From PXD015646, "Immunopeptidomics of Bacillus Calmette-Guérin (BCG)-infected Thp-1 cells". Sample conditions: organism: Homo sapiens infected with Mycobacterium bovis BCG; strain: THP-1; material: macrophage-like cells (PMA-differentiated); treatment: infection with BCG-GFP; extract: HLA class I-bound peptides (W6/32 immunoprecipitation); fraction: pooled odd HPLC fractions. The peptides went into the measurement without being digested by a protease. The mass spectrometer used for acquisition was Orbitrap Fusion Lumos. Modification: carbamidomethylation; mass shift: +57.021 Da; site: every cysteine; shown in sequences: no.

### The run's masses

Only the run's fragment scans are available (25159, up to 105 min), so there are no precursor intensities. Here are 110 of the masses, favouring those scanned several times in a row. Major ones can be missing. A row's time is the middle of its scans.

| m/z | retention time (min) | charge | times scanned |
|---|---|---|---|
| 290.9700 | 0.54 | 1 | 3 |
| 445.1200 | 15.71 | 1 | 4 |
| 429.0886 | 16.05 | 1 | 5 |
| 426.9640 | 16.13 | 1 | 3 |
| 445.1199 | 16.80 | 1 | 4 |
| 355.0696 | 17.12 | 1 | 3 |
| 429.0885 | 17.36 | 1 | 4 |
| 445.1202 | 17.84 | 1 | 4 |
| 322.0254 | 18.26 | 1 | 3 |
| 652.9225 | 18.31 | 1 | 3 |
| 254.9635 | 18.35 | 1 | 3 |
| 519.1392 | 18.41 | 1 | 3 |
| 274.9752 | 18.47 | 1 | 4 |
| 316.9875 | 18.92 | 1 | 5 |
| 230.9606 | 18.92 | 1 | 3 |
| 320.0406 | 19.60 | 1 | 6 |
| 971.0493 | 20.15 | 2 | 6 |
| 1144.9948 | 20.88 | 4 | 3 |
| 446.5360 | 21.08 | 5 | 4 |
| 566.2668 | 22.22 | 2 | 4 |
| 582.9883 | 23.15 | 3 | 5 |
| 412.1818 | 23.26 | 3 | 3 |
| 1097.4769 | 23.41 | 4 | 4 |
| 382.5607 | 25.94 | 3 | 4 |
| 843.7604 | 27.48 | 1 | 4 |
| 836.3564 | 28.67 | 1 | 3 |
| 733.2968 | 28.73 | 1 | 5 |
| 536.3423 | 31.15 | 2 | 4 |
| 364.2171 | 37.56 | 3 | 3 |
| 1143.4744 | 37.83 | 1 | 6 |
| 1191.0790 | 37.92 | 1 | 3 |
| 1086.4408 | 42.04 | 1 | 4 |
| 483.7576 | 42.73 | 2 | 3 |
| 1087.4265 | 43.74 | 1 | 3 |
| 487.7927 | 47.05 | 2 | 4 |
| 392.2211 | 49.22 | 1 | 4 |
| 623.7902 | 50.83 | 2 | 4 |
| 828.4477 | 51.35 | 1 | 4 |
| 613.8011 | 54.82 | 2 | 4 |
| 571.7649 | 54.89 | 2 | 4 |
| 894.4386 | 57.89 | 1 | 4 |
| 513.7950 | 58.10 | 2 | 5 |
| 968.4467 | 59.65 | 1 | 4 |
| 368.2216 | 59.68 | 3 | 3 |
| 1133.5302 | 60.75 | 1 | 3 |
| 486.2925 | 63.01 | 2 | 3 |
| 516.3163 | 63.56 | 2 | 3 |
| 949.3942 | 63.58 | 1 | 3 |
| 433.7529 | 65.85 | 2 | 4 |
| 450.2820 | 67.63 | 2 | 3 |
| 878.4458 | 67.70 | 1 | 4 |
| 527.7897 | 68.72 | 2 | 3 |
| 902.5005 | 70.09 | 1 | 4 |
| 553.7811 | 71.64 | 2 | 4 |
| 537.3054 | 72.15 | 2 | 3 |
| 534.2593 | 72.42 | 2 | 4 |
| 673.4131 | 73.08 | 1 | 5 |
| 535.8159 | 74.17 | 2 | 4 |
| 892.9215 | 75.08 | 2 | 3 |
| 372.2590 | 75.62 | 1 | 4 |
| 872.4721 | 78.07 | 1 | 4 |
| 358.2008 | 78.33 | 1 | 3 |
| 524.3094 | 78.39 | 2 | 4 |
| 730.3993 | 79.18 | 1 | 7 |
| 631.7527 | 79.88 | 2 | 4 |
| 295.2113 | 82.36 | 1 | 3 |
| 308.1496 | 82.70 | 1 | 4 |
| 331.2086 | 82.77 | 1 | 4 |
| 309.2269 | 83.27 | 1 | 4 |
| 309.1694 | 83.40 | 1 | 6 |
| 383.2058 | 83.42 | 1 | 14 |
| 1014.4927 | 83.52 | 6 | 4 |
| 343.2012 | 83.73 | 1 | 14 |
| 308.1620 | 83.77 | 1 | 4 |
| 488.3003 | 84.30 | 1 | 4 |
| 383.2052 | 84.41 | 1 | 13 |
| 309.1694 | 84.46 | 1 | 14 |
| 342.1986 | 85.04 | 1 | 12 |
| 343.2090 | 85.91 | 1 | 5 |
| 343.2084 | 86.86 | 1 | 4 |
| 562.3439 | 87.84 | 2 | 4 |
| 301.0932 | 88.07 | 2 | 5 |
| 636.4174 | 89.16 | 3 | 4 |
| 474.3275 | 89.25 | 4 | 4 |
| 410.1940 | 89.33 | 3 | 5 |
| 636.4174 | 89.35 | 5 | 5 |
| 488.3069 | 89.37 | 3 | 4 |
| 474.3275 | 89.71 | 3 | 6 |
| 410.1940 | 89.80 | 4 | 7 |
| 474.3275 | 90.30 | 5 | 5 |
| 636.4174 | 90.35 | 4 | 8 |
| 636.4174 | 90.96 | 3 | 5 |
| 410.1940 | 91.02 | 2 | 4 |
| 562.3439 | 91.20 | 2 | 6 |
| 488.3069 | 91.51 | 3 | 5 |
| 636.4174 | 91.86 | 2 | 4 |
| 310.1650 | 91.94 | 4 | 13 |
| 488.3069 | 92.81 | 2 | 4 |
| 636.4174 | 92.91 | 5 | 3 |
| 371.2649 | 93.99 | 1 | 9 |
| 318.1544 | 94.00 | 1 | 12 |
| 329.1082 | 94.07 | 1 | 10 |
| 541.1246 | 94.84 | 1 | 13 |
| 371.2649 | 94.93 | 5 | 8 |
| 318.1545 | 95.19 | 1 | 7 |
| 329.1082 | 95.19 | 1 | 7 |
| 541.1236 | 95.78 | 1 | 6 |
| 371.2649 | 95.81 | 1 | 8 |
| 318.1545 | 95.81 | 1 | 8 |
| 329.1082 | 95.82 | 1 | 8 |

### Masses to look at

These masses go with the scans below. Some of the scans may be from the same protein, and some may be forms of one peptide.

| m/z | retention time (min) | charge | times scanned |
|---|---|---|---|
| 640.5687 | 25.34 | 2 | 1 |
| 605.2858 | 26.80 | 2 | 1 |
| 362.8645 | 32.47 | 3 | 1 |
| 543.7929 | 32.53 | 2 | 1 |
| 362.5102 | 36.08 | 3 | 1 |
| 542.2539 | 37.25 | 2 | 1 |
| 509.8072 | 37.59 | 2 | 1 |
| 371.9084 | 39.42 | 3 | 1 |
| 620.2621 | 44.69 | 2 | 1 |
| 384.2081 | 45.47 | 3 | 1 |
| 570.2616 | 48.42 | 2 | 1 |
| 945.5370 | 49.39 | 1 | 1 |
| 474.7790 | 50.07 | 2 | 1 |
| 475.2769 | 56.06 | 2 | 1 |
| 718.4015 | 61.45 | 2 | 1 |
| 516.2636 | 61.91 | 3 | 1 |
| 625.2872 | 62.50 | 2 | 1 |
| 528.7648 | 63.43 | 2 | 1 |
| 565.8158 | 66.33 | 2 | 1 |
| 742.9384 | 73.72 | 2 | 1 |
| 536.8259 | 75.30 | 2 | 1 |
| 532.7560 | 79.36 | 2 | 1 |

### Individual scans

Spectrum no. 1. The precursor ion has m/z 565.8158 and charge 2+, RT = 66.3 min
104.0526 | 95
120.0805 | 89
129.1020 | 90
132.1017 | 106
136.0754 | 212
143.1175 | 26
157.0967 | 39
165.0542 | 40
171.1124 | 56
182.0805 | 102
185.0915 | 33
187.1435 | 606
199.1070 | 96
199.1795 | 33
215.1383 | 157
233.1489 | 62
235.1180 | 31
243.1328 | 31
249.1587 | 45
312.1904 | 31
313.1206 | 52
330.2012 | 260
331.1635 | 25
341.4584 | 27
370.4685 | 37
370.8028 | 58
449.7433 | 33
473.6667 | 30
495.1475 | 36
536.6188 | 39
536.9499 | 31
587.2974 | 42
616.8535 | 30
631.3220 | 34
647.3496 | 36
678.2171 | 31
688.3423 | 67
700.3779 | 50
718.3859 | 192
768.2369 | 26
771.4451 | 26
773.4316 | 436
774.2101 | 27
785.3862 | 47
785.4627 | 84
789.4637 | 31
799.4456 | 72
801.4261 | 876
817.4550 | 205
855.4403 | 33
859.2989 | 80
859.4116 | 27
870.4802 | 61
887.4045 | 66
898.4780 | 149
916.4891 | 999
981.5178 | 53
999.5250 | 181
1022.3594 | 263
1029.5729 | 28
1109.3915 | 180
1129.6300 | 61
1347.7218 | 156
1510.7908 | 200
First choice: TLMERGLPTL
Conf.: 99%
Protein: T-complex protein 11-like protein 2 (TCP11L2, Q8N4U5, Homo sapiens)
What each peak is:
y8+ 916.4891
b7+ 801.4261
a2+ 187.1435
a7+ 773.4316
y3+ 330.2012
b9+ 999.5250
b2+ 215.1383
b8+ 898.4780
y1+ 132.1017
int PT 199.1070
imm M 104.0526
b6+ 688.3423
y2+ 233.1489
a8+ 870.4802
int GL 171.1124
b9-H2O+ 981.5178
b5+ 631.3220
b8++ 449.7433
y3-H2O+ 312.1904
y9+ 1029.5729
int GL-CO 143.1175

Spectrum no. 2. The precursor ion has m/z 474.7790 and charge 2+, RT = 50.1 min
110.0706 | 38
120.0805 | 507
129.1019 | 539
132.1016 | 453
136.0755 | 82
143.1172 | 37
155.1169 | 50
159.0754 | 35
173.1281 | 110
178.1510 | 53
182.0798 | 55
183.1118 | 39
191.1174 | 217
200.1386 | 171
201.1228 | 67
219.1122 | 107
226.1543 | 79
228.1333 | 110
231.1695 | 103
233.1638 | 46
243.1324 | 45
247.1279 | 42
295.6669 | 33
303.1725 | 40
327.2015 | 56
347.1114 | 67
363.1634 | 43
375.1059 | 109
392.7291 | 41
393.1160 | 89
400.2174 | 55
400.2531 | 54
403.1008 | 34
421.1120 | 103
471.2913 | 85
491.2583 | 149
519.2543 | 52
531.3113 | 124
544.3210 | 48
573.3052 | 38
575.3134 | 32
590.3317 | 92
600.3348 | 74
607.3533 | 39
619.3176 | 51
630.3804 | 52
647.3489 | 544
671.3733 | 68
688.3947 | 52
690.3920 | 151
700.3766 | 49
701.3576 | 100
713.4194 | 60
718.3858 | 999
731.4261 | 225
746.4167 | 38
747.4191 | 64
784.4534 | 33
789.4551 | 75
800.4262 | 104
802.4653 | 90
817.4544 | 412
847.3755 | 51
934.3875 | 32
First choice: KAYQVGAVL
Conf.: 99%
Protein: Serine/threonine-protein kinase pim-3 (PIM3, Q86V86, Homo sapiens)
What each peak is:
b7+ 718.3858
b6+ 647.3489
y1+ 132.1016
b8+ 817.4544
b2+ 200.1386
a7+ 690.3920
b4+ 491.2583
int QV 228.1333
b8-NH3+ 800.4262
y2+ 231.1695
b7-NH3+ 701.3576
b5+ 590.3317
imm Y 136.0755
a8+ 789.4551
int VGAV 327.2015
b7-H2O+ 700.3766
int AYQ 363.1634
b2-NH3+ 183.1118
b5-NH3+ 573.3052
b5++ 295.6669

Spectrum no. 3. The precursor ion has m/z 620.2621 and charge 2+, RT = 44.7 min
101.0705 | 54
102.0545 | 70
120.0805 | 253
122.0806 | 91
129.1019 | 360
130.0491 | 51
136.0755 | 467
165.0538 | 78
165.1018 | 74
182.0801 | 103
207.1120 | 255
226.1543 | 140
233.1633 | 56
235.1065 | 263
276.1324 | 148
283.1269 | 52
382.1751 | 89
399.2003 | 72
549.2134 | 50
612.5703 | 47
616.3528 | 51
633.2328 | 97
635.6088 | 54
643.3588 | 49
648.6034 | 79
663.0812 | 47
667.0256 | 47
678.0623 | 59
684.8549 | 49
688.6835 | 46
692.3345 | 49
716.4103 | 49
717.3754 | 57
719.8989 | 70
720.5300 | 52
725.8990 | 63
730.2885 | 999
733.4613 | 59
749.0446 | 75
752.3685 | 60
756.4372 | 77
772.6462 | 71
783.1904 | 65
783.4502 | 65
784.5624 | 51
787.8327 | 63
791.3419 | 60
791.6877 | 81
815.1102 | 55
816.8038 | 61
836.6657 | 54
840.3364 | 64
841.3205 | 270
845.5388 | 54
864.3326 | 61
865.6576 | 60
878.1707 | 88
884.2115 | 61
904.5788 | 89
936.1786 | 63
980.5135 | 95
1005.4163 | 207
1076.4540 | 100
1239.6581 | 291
First choice: unidentified

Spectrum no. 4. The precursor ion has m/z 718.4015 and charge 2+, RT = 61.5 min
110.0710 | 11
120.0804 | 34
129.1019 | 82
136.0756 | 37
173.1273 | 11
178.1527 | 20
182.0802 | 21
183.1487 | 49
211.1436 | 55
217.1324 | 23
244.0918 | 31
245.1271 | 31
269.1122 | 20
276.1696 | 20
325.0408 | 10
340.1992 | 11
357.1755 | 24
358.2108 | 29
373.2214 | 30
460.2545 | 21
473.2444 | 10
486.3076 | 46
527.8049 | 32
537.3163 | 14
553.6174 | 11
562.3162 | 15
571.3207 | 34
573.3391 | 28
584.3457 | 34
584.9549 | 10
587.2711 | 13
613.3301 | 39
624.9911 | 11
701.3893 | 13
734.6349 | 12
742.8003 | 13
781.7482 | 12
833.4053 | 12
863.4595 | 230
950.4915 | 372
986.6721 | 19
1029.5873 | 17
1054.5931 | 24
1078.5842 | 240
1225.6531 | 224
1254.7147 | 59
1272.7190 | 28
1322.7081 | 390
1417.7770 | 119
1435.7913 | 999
First choice: LPFKSPIRDISY
Conf.: 99%
Protein: Jouberin (AHI1, Q8N157, Homo sapiens)
What each peak is:
p+ 1435.7913
y11+ 1322.7081
y8+ 950.4915
y9+ 1078.5842
y7+ 863.4595
y10+ 1225.6531
b11+ 1254.7147
b2+ 211.1436
a2+ 183.1487
b4+ 486.3076
y10++ 613.3301
imm Y 136.0756
imm F 120.0804
b10++ 584.3457
b9++ 527.8049
int PF 245.1271
int PFK 373.2214
b3+ 358.2108
b5+ 573.3391
b9+ 1054.5931
int PF-CO 217.1324
y1+ 182.0802
int PFKS 460.2545
int FK 276.1696
y2+ 269.1122
b3-H2O+ 340.1992

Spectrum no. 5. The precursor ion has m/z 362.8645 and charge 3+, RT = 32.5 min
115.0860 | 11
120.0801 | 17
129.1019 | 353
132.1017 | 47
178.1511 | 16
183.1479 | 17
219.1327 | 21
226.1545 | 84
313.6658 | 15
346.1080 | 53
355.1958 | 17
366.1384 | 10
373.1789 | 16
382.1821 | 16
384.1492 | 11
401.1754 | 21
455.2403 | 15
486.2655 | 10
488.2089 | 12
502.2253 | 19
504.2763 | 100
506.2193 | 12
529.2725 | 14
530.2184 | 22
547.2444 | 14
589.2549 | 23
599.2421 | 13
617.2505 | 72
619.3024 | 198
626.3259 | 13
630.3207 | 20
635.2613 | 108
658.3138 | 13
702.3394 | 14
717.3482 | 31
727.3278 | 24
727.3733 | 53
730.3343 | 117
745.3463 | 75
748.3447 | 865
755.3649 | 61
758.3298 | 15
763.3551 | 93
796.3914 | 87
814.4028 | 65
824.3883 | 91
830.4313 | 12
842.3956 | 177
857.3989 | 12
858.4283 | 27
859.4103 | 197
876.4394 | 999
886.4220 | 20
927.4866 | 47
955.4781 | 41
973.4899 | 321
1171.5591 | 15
First choice: LPKEDRESL
Conf.: 99%
Protein: Lysophosphatidic acid phosphatase type 6 (ACP6, Q9NPH0, Homo sapiens)
What each peak is:
y7+ 876.4394
y6+ 748.3447
y8+ 973.4899
y5+ 619.3024
y7-NH3+ 859.4103
y6-H2O+ 730.3343
y4+ 504.2763
int PK 226.1545
int PKEDRE 755.3649
y1+ 132.1017
a8+ 927.4866
b8+ 955.4781
y7-H2O+ 858.4283
int EDRE 530.2184
y2+ 219.1327
int EDR 401.1754
a2+ 183.1479
int PKE 355.1958
int RES 373.1789
int KEDR 529.2725
int PKEDR 626.3259
int DRES 488.2089
y4-H2O+ 486.2655

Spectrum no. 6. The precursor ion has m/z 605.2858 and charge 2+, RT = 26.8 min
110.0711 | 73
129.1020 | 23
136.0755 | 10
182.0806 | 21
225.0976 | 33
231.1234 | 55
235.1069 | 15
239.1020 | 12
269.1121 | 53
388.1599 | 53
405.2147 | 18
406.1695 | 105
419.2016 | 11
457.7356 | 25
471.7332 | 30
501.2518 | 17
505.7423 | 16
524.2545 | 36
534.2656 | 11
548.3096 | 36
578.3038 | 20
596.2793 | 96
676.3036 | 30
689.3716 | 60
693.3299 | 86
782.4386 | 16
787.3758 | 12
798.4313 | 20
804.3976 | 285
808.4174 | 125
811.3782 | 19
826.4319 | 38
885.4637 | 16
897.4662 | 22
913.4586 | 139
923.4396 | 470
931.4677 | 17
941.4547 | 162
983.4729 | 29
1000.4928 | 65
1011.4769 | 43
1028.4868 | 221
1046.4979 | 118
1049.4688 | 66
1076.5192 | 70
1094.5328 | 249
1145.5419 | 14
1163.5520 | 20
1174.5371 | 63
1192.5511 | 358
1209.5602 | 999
First choice: DFREQKHSY
Conf.: 99%
Protein: General transcription factor 3C polypeptide 2 (GTF3C2, Q8WUA4, Homo sapiens)
What each peak is:
p+ 1209.5602
b7-H2O+ 923.4396
b6+ 804.3976
y8+ 1094.5328
b8+ 1028.4868
b7+ 941.4547
a7+ 913.4586
y3+ 406.1695
p-H2O++ 596.2793
imm H 110.0711
y8-H2O+ 1076.5192
a8+ 1000.4928
y3-H2O+ 388.1599
y2+ 269.1121
int HS 225.0976
b5+ 676.3036
y1+ 182.0806
b8-H2O++ 505.7423
a2+ 235.1069
b6-NH3+ 787.3758
y4+ 534.2656
b3+ 419.2016
imm Y 136.0755

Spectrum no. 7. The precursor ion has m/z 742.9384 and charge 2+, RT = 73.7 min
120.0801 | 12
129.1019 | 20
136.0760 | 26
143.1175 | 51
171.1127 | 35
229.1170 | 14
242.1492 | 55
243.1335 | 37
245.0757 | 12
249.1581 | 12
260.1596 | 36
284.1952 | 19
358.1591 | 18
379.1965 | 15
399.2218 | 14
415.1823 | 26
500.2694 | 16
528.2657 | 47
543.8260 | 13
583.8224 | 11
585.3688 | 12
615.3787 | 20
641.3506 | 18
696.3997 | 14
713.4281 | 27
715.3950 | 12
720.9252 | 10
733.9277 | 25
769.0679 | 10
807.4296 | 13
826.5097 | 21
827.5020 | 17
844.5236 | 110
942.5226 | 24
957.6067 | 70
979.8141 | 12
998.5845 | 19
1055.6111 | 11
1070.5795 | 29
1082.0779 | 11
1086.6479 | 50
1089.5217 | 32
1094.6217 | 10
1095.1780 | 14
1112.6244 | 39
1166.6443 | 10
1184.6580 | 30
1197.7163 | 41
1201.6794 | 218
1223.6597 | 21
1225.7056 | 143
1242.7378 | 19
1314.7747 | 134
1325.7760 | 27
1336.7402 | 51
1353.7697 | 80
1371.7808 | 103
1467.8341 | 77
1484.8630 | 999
First choice: GLIDEITKKNIQL
Conf.: 99%
Protein: N-myc-interactor (NMI, Q13287, Homo sapiens)
What each peak is:
p+ 1484.8630
y10+ 1201.6794
b11+ 1225.7056
y11+ 1314.7747
y7+ 844.5236
b12+ 1353.7697
y8+ 957.6067
y2-H2O+ 242.1492
b12-NH3+ 1336.7402
a2+ 143.1175
y9+ 1086.6479
b5+ 528.2657
a11+ 1197.7163
b10+ 1112.6244
y2-NH3+ 243.1335
y2+ 260.1596
b2+ 171.1127
y10-NH3+ 1184.6580
a12+ 1325.7760
p-H2O++ 733.9277
y7-H2O+ 826.5097
y5+ 615.3787
b9+ 998.5845
b3+ 284.1952
int IDE 358.1591
b6+ 641.3506
y7-NH3+ 827.5020
a5+ 500.2694
int ID 229.1170
b4+ 399.2218
y9++ 543.8260
int DE 245.0757
b10-H2O+ 1094.6217

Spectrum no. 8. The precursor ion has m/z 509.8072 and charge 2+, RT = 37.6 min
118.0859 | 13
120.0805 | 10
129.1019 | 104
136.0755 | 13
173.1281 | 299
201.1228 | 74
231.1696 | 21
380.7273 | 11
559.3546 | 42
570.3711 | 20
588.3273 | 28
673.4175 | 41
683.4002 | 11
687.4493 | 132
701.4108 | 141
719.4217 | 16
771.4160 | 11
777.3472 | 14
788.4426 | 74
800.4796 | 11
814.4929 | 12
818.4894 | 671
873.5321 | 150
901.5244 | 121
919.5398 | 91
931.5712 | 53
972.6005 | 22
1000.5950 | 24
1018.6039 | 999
First choice: SIMKRTALV
Conf.: 99%
Protein: V-type proton ATPase catalytic subunit A (ATP6V1A, P38606, Homo sapiens)
What each peak is:
p+ 1018.6039
y7+ 818.4894
a2+ 173.1281
a8+ 873.5321
y6+ 687.4493
b8+ 901.5244
b2+ 201.1228
b7+ 788.4426
y8+ 931.5712
y5+ 559.3546
y2+ 231.1696
y1+ 118.0859
b7-NH3+ 771.4160
y7-H2O+ 800.4796

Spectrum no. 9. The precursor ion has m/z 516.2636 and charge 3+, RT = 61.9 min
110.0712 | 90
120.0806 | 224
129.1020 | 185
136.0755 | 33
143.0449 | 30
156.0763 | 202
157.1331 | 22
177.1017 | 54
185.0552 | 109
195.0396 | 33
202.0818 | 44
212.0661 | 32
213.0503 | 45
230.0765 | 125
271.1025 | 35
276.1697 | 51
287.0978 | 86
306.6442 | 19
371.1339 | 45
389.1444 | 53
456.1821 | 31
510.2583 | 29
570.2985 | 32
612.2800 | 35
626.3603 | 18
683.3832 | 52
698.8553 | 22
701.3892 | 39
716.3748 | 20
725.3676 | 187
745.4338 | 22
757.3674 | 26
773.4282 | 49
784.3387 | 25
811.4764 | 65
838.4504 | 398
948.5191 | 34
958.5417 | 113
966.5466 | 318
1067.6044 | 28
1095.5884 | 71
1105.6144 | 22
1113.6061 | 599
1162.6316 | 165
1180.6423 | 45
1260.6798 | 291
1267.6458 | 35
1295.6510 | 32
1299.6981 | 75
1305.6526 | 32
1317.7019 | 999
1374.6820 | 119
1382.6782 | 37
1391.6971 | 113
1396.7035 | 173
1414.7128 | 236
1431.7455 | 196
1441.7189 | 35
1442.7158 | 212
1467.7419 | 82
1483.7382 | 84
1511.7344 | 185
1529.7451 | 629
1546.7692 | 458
First choice: DNGFFKILRGQDH
Conf.: 99%
Protein: Cathepsin B (CTSB, P07858, Homo sapiens)
What each peak is:
y11+ 1317.7019
y9+ 1113.6061
p+ 1546.7692
y7+ 838.4504
y8+ 966.5466
y10+ 1260.6798
y12-NH3+ 1414.7128
imm F 120.0806
y1+ 156.0763
y12+ 1431.7455
y6+ 725.3676
b2+ 230.0765
b12-NH3+ 1374.6820
b12+ 1391.6971
imm H 110.0712
b3+ 287.0978
y11-H2O+ 1299.6981
int FK 276.1697
b2-NH3+ 213.0503
a2+ 202.0818
y2+ 271.1025
y5+ 612.2800
b2-H2O+ 212.0661
y4+ 456.1821
p-H2O+++ 510.2583
y12++ 716.3748
y5++ 306.6442

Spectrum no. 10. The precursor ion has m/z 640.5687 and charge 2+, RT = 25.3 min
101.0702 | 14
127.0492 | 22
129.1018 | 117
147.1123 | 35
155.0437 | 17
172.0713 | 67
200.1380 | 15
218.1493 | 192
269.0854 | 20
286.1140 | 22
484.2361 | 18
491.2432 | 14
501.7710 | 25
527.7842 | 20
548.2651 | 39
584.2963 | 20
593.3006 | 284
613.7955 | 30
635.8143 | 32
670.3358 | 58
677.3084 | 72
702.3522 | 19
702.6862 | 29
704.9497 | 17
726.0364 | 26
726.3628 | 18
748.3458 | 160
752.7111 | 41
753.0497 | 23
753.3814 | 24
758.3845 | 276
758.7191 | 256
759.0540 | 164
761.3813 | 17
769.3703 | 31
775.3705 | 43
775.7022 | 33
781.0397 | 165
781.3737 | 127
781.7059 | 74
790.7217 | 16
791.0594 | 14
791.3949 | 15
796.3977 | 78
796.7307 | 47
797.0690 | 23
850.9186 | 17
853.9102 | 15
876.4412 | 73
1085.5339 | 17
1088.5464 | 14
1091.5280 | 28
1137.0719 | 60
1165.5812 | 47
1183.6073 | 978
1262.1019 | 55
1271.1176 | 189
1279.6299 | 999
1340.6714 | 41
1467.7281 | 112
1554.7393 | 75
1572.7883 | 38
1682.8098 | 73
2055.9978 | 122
First choice: no reliable match

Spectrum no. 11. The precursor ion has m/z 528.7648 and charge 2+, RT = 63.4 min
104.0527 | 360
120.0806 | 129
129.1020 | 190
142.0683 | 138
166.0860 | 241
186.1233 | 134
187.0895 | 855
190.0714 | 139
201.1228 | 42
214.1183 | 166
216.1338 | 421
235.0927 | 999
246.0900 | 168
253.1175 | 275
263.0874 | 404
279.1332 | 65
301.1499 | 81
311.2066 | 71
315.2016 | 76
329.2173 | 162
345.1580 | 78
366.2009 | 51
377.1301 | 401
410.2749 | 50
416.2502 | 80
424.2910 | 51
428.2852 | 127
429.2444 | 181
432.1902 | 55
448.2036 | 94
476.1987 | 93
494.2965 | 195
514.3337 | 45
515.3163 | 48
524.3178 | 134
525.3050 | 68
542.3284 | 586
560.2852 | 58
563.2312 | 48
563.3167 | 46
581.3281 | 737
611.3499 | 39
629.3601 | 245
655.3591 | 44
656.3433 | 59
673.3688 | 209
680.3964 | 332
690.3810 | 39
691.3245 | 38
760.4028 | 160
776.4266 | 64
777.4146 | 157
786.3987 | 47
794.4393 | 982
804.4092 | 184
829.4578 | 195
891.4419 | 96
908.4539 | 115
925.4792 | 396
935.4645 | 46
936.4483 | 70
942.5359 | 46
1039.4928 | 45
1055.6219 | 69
First choice: MMNVSKISF
Conf.: 99%
Protein: Sodium-coupled neutral amino acid symporter 2 (SLC38A2, Q96QD8, Homo sapiens)
What each peak is:
a2+ 235.0927
y7+ 794.4393
y5+ 581.3281
int SK 216.1338
b2+ 263.0874
b3+ 377.1301
y8+ 925.4792
imm M 104.0527
y6+ 680.3964
y2+ 253.1175
y1+ 166.0860
y4+ 494.2965
b7+ 804.4092
int NVSK 429.2444
int MN 246.0900
int NV 214.1183
int SKI 329.2173
y7-NH3+ 777.4146
int NV-CO 186.1233
imm F 120.0806
int VSKI 428.2852
y8-NH3+ 908.4539
b8+ 891.4419
a4+ 448.2036
b4+ 476.1987
int NVS 301.1499
int SKIS 416.2502
int MNV 345.1580
int VSK 315.2016
int SKI-H2O 311.2066
y7-H2O+ 776.4266
int MNVS 432.1902
y3+ 366.2009
b5+ 563.2312
b7-H2O+ 786.3987
y5-H2O+ 563.3167
int IS 201.1228
b6+ 691.3245

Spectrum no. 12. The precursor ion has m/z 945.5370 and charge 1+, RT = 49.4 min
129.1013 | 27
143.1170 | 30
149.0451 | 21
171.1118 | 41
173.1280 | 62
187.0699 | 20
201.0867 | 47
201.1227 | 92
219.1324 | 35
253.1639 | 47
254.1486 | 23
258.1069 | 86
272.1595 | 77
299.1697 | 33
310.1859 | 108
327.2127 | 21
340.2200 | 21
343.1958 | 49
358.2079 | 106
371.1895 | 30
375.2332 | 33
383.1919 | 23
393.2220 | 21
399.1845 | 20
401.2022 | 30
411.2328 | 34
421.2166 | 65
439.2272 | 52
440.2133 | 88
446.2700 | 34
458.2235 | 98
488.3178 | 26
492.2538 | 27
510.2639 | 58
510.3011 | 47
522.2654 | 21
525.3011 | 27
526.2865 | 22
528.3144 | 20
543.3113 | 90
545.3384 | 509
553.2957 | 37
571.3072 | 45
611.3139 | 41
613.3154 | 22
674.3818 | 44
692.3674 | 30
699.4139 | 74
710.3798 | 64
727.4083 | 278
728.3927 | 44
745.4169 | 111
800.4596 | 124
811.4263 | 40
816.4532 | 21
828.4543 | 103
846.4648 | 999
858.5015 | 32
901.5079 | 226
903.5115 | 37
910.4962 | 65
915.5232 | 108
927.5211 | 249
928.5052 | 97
First choice: SLAEGLRTV
Conf.: 99%
Protein: 2'-5'-oligoadenylate synthase 3 (OAS3, Q9Y6K5, Homo sapiens)
What each peak is:
y5+ 545.3384
b7+ 727.4083
p-H2O+ 927.5211
a8+ 800.4596
y7+ 745.4169
b8+ 828.4543
b5+ 458.2235
p-NH3+ 928.5052
b2+ 201.1227
a6+ 543.3113
b5-H2O+ 440.2133
int AEG 258.1069
b3+ 272.1595
a7+ 699.4139
b7-NH3+ 710.3798
a2+ 173.1280
int AE 201.0867
b6+ 571.3072
y6+ 674.3818
y7-NH3+ 728.3927
int GL 171.1118
b8-NH3+ 811.4263
b6-H2O+ 553.2957
y2+ 219.1324
y3+ 375.2332
y8+ 858.5015
int LAEG 371.1895
b4+ 401.2022
int GL-CO 143.1170
y4+ 488.3178
b4-H2O+ 383.1919
int GLR 327.2127
y5-NH3+ 528.3144
int EG 187.0699

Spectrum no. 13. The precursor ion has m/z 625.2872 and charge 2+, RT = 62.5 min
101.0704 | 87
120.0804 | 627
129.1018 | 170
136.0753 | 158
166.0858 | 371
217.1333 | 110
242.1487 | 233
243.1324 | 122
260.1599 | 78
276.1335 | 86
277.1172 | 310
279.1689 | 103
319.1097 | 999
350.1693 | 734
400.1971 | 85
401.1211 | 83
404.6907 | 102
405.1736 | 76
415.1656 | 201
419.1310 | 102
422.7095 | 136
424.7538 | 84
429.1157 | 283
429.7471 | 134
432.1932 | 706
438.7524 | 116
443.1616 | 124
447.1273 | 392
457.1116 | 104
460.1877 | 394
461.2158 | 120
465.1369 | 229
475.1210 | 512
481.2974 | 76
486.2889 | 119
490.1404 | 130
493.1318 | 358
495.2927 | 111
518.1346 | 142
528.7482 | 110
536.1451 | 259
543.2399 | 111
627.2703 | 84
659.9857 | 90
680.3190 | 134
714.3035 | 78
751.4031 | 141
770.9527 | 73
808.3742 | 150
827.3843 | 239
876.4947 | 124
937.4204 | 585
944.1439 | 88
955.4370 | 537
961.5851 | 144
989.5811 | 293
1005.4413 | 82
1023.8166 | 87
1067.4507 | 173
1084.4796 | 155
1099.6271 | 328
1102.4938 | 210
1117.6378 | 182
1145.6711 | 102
First choice: FPMNHSLQEF
Conf.: 99%
Protein: Phosphatidylinositol 3,4,5-trisphosphate-dependent Rac exchanger 1 protein (PREX1, Q8TCU6, Homo sapiens)
What each peak is:
imm F 120.0804
b8-H2O+ 937.4204
b8+ 955.4370
y1+ 166.0858
y2-H2O+ 277.1172
b7+ 827.3843
y9+ 1102.4938
b9-NH3+ 1067.4507
b9+ 1084.4796
int PMNHSL 680.3190
y9-NH3++ 543.2399
a2+ 217.1333
imm Q 101.0704
b5+ 627.2703
y8+ 1005.4413
b6+ 714.3035
y3-H2O+ 405.1736

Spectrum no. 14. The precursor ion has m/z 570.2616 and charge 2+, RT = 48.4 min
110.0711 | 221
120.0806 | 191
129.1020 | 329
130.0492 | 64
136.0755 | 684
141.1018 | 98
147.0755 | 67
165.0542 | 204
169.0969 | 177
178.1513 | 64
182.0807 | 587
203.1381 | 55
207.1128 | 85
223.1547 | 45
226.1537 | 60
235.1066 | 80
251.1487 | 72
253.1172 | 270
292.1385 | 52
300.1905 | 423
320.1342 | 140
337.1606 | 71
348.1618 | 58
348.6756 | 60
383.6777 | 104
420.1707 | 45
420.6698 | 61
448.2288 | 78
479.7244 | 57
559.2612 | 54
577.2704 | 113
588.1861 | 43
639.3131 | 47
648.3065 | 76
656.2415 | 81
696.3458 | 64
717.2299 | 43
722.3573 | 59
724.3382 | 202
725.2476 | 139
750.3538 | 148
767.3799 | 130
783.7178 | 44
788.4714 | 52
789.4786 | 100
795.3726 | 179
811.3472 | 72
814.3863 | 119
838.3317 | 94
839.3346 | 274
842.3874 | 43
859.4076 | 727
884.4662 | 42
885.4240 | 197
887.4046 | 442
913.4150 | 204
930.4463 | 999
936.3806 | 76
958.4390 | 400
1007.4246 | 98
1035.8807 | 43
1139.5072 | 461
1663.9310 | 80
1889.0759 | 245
First choice: (pyro)-QAHKEFYAY
Conf.: 99%
Protein: RING finger protein 24 (RNF24, Q9Y225, Homo sapiens)
What each peak is:
a8+ 930.4463
a7+ 859.4076
imm Y 136.0755
y1+ 182.0807
p+ 1139.5072
b7+ 887.4046
b8+ 958.4390
y2+ 253.1172
imm H 110.0711
b6+ 724.3382
imm F 120.0806
b3+ 320.1342
b5+ 577.2704
y2-H2O+ 235.1066
b4+ 448.2288
a6+ 696.3458
b8++ 479.7244
b5-H2O+ 559.2612
a3+ 292.1385

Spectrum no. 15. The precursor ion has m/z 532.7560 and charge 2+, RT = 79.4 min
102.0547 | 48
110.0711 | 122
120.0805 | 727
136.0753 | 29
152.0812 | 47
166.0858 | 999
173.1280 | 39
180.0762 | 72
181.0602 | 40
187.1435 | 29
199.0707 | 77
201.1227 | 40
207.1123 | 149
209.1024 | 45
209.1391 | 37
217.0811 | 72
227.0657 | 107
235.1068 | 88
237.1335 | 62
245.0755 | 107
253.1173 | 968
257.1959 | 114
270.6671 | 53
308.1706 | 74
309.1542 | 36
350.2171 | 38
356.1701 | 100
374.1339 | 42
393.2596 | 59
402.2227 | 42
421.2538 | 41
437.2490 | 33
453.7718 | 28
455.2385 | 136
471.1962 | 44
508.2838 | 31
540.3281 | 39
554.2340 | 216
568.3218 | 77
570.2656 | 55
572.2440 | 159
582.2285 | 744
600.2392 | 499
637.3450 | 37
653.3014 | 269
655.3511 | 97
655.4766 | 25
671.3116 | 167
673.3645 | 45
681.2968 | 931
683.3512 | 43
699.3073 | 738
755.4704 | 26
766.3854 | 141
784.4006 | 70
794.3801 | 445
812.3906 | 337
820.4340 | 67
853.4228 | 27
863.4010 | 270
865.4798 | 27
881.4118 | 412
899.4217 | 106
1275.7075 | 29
First choice: EDFAHVISF
Conf.: 99%
Protein: Pre-mRNA-processing factor 40 homolog B (PRPF40B, Q6NWY9, Homo sapiens)
What each peak is:
y1+ 166.0858
y2+ 253.1173
b6-H2O+ 681.2968
b5-H2O+ 582.2285
b6+ 699.3073
imm F 120.0805
b5+ 600.2392
b7-H2O+ 794.3801
b8-H2O+ 881.4118
b7+ 812.3906
a6+ 671.3116
a5+ 572.2440
int FAHV 455.2385
imm H 110.0711
b2-H2O+ 227.0657
b2+ 245.0755
b8+ 899.4217
int FAH 356.1701
y6-H2O+ 655.3511
y2-H2O+ 235.1068
int AHV 308.1706
a2+ 217.0811
a7+ 784.4006
y7+ 820.4340
int HV 237.1335
a1+ 102.0547
int AH 209.1024
y6+ 673.3645
int DFAH 471.1962
b3-H2O+ 374.1339
int AHVI 421.2538
int IS 201.1227
int IS-CO 173.1280
int HVI 350.2171
int HV-CO 209.1391
int HVIS 437.2490

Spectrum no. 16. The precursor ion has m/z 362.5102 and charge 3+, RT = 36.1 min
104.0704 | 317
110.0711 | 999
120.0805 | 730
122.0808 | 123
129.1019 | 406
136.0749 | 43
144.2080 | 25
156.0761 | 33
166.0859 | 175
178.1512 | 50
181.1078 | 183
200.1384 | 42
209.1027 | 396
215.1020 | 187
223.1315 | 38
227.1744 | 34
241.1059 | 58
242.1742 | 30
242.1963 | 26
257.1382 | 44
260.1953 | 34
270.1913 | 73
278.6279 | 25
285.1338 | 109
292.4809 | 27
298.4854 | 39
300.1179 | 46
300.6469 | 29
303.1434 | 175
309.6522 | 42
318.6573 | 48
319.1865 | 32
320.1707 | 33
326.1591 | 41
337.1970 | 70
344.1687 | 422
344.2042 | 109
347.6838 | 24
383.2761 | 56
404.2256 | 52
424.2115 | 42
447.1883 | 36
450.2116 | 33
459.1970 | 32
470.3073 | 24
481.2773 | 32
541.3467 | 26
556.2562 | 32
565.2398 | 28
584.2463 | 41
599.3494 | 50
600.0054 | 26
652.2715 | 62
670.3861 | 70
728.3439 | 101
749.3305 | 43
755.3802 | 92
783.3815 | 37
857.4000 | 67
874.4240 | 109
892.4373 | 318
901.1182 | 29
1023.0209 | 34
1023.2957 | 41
First choice: HAKPSDFHF
Conf.: 99%
Protein: Serine/threonine-protein kinase Sgk1 (SGK1, O00141, Homo sapiens)
What each peak is:
imm H 110.0711
imm F 120.0805
b2+ 209.1027
a2+ 181.1078
y2+ 303.1434
y1+ 166.0859
y2-H2O+ 285.1338
a7+ 755.3802
b3+ 337.1970
y5+ 652.2715
b6++ 318.6573
int PSD 300.1179
y6+ 749.3305
int AK 200.1384
b6-H2O++ 309.6522
int PSDFH 584.2463
b7+ 783.3815
int PSDF 447.1883
b3-NH3+ 320.1707
y3+ 450.2116
b3-H2O+ 319.1865
y4+ 565.2398

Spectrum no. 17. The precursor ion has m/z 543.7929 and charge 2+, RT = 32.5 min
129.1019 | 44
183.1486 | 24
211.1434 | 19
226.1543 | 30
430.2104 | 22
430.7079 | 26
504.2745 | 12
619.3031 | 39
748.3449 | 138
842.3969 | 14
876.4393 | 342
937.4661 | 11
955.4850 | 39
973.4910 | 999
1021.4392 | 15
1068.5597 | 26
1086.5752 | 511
The same neutral mass as scan 5, in a different charge state and at about the same time. The peaks in common include that scan's b8+, y4+, y5+, y6+, y7+ and y8+.
First choice: LPKEDRESL
Conf.: 99%
Protein: Lysophosphatidic acid phosphatase type 6 (ACP6, Q9NPH0, Homo sapiens)
What each peak is:
y8+ 973.4910
p+ 1086.5752
y7+ 876.4393
y6+ 748.3449
y5+ 619.3031
b8+ 955.4850
int PK 226.1543
a2+ 183.1486
y7-NH3++ 430.2104
b2+ 211.1434
y4+ 504.2745
b8-H2O+ 937.4661

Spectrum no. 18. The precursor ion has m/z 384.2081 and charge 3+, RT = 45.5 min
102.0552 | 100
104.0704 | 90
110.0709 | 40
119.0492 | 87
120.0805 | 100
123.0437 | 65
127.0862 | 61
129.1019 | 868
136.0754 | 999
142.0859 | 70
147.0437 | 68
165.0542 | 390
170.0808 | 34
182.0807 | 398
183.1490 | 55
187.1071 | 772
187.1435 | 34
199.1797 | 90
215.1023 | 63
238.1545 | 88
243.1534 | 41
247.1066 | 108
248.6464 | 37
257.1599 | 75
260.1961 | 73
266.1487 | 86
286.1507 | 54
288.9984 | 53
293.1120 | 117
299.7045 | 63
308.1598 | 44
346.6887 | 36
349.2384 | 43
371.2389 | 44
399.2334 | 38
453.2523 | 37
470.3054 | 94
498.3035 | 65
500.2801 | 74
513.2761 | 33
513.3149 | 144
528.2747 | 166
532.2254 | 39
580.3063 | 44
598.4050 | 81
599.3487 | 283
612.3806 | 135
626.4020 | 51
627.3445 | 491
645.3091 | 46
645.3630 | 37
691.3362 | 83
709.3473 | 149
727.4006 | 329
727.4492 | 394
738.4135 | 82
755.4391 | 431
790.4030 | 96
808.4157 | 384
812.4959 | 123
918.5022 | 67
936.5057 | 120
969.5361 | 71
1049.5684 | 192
First choice: DVKVERIEY
Conf.: 99%
Protein: Vacuolar protein sorting-associated protein 29 (VPS29, Q9UBQ0, Homo sapiens)
What each peak is:
imm Y 136.0754
a2+ 187.1071
y1+ 182.0807
y6+ 808.4157
b6+ 727.4006
int ERIE 528.2747
y5+ 709.3473
int KVER 513.3149
y7+ 936.5057
y2-H2O+ 293.1120
imm E 102.0552
y6-H2O+ 790.4030
y5-H2O+ 691.3362
b8+ 969.5361
y7-H2O+ 918.5022
int VERI 498.3035
b2+ 215.1023
y4+ 580.3063
int ERI 399.2334

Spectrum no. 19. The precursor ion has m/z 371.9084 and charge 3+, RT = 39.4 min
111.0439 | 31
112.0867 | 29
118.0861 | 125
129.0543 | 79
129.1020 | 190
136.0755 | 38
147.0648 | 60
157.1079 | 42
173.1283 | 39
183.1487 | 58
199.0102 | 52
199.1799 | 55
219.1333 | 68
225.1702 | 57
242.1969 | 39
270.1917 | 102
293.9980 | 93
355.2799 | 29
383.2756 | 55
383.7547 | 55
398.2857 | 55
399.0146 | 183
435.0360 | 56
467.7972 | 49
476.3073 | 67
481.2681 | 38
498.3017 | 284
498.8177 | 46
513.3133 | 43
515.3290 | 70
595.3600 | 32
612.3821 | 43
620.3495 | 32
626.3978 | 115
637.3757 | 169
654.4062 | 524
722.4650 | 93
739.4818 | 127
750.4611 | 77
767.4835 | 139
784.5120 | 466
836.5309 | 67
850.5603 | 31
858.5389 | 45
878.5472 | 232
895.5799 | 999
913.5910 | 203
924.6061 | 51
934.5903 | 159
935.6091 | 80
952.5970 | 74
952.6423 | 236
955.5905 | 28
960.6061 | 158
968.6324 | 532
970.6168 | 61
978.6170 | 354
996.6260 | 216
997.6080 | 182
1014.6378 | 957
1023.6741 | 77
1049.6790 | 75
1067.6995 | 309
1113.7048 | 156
First choice: RLIDRIKTV
Conf.: 99%
Protein: N-alpha-acetyltransferase 35, NatC auxiliary subunit (NAA35, Q5VZE5, Homo sapiens)
What each peak is:
b7+ 895.5799
a8+ 968.6324
b5+ 654.4062
b8-H2O+ 978.6170
b4+ 498.3017
b7-NH3+ 878.5472
b8+ 996.6260
b5-NH3+ 637.3757
p+ 1113.7048
b6+ 767.4835
y1+ 118.0861
b2+ 270.1917
b6-NH3+ 750.4611
y2+ 219.1333
int RIK 398.2857
b3+ 383.2756
b8++ 498.8177
int DRIK 513.3133
a2+ 242.1969
a3+ 355.2799
imm R-NH3 112.0867

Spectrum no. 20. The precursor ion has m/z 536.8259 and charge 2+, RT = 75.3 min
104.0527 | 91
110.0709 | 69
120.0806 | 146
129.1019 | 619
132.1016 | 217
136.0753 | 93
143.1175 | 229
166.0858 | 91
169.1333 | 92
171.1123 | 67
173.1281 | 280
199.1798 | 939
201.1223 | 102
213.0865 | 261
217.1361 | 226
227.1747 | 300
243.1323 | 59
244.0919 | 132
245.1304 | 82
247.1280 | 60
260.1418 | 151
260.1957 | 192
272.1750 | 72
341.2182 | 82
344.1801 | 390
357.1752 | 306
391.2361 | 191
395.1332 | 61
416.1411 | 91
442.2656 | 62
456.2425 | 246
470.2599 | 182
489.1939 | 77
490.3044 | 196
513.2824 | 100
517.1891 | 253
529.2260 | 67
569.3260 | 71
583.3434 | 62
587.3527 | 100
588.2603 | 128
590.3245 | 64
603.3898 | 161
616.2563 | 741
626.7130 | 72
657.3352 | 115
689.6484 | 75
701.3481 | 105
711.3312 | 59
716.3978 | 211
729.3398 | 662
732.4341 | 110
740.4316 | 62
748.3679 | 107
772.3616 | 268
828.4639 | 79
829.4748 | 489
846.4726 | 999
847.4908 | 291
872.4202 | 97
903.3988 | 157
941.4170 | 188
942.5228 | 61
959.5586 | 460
First choice: ILNEIVMKL
Conf.: 99%
Protein: Excitatory amino acid transporter 2 (SLC1A2, P43004, Homo sapiens)
What each peak is:
y7+ 846.4726
a2+ 199.1798
y8+ 959.5586
int LNE 357.1752
b2+ 227.1747
int NEIV 456.2425
y1+ 132.1016
y4+ 490.3044
y2+ 260.1957
y3+ 391.2361
b4+ 470.2599
y5+ 603.3898
y6+ 732.4341
imm M 104.0527
b3+ 341.2182
y7-H2O+ 828.4639
b5+ 583.3434
a4+ 442.2656
y8-NH3+ 942.5228
Looks chimeric with: GLMDGSPHFL, 2+, precursor 537.26. Ions: b2+ 171.1123, y4+ 513.2824, y6+ 657.3352, y7+ 772.3616, y8+ 903.3988

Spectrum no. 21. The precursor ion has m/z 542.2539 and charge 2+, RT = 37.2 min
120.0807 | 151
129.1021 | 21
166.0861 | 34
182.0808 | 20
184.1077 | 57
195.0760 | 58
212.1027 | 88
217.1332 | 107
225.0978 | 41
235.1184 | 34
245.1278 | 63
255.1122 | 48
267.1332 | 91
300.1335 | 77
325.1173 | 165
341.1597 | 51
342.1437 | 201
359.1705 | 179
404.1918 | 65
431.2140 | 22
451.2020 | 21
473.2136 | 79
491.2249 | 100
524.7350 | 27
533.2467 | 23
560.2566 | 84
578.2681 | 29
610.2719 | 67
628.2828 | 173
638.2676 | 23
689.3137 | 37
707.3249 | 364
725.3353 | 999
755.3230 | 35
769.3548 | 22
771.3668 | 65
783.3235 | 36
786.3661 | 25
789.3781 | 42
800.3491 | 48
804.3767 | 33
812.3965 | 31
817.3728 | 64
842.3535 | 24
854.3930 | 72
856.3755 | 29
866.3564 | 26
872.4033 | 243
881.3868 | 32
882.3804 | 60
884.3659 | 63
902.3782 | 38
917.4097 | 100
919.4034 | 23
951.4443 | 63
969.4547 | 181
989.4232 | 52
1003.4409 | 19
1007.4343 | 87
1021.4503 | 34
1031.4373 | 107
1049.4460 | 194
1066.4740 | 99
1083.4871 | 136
First choice: NPFPHSHTF
Conf.: 99%
Protein: A-kinase anchor protein 11 (AKAP11, Q9UKA4, Homo sapiens)
What each peak is:
y6+ 725.3353
y6-H2O+ 707.3249
y7+ 872.4033
b3-NH3+ 342.1437
y8+ 969.4547
b3+ 359.1705
y5+ 628.2828
imm F 120.0807
int PF-CO 217.1332
y4+ 491.2249
y2+ 267.1332
b2+ 212.1027
int PHSHT 560.2566
y4-H2O+ 473.2136
y7-H2O+ 854.3930
y5-H2O+ 610.2719
y3+ 404.1918
b7+ 817.3728
int PF 245.1278
y8-H2O+ 951.4443
b2-NH3+ 195.0760
a2+ 184.1077
b3-H2O+ 341.1597
b7-NH3+ 800.3491
a7+ 789.3781
int HS 225.0978
int PH 235.1184
y1+ 166.0861
p-H2O++ 533.2467
b8-NH3++ 451.2020

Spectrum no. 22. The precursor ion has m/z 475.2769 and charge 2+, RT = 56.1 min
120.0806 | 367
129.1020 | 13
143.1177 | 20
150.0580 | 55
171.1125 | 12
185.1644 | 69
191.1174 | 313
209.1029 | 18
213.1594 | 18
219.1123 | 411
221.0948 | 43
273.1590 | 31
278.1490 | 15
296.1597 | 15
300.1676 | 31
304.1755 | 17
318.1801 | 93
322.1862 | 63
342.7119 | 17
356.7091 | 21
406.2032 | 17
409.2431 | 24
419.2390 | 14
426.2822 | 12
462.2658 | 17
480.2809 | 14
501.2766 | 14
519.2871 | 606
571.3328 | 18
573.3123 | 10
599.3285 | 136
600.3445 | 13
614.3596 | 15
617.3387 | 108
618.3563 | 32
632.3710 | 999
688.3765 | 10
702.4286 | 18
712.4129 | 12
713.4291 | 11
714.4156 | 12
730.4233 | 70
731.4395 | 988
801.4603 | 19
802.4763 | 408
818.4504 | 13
First choice: FAVIGRSSL
Conf.: 99%
Protein: ATP-binding cassette sub-family C member 3 (ABCC3, O15438, Homo sapiens)
What each peak is:
y6+ 632.3710
y7+ 731.4395
y5+ 519.2871
b2+ 219.1123
y8+ 802.4763
imm F 120.0806
a2+ 191.1174
b3+ 318.1801
int VI-CO 185.1644
b3-H2O+ 300.1676
int AV-CO 143.1177
int VI 213.1594
y4+ 462.2658
y6-H2O+ 614.3596
y5-H2O+ 501.2766
b8+ 818.4504
int VIGR 426.2822
y7-NH3+ 714.4156
int AV 171.1125
y7-H2O+ 713.4291

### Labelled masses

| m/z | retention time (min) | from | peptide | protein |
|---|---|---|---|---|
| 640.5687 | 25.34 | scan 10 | unknown | - |
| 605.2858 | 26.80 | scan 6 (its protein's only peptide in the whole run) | DFREQKHSY | GTF3C2 (rests on one peptide) |
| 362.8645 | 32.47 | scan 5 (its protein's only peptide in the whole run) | LPKEDRESL | ACP6 (rests on one peptide) |
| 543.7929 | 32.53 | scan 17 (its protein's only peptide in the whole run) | LPKEDRESL | ACP6 (rests on one peptide) |
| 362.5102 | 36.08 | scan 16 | HAKPSDFHF | SGK1 |
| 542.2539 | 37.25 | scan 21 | NPFPHSHTF | AKAP11 |
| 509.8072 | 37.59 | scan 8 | SIMKRTALV | ATP6V1A |
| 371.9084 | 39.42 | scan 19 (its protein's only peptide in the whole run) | RLIDRIKTV | NAA35 (rests on one peptide) |
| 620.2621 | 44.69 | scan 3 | unknown | - |
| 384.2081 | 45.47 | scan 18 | DVKVERIEY | VPS29 |
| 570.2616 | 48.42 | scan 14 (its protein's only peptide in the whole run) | (pyro)-QAHKEFYAY | RNF24 (rests on one peptide) |
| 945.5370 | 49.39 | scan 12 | SLAEGLRTV | OAS3 |
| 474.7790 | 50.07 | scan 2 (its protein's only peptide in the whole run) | KAYQVGAVL | PIM3 (rests on one peptide) |
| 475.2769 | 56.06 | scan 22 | FAVIGRSSL | ABCC3 |
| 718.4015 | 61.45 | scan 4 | LPFKSPIRDISY | AHI1 |
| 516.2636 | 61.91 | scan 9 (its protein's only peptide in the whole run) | DNGFFKILRGQDH | CTSB (rests on one peptide) |
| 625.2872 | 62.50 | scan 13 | FPMNHSLQEF | PREX1 |
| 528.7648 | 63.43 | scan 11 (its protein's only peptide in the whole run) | MMNVSKISF | SLC38A2 (rests on one peptide) |
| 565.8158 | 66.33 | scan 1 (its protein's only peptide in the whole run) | TLMERGLPTL | TCP11L2 (rests on one peptide) |
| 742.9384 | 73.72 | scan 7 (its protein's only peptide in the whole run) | GLIDEITKKNIQL | NMI (rests on one peptide) |
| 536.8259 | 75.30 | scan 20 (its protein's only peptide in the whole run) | ILNEIVMKL | SLC1A2 (rests on one peptide) |
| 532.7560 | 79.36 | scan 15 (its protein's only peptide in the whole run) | EDFAHVISF | PRPF40B (rests on one peptide) |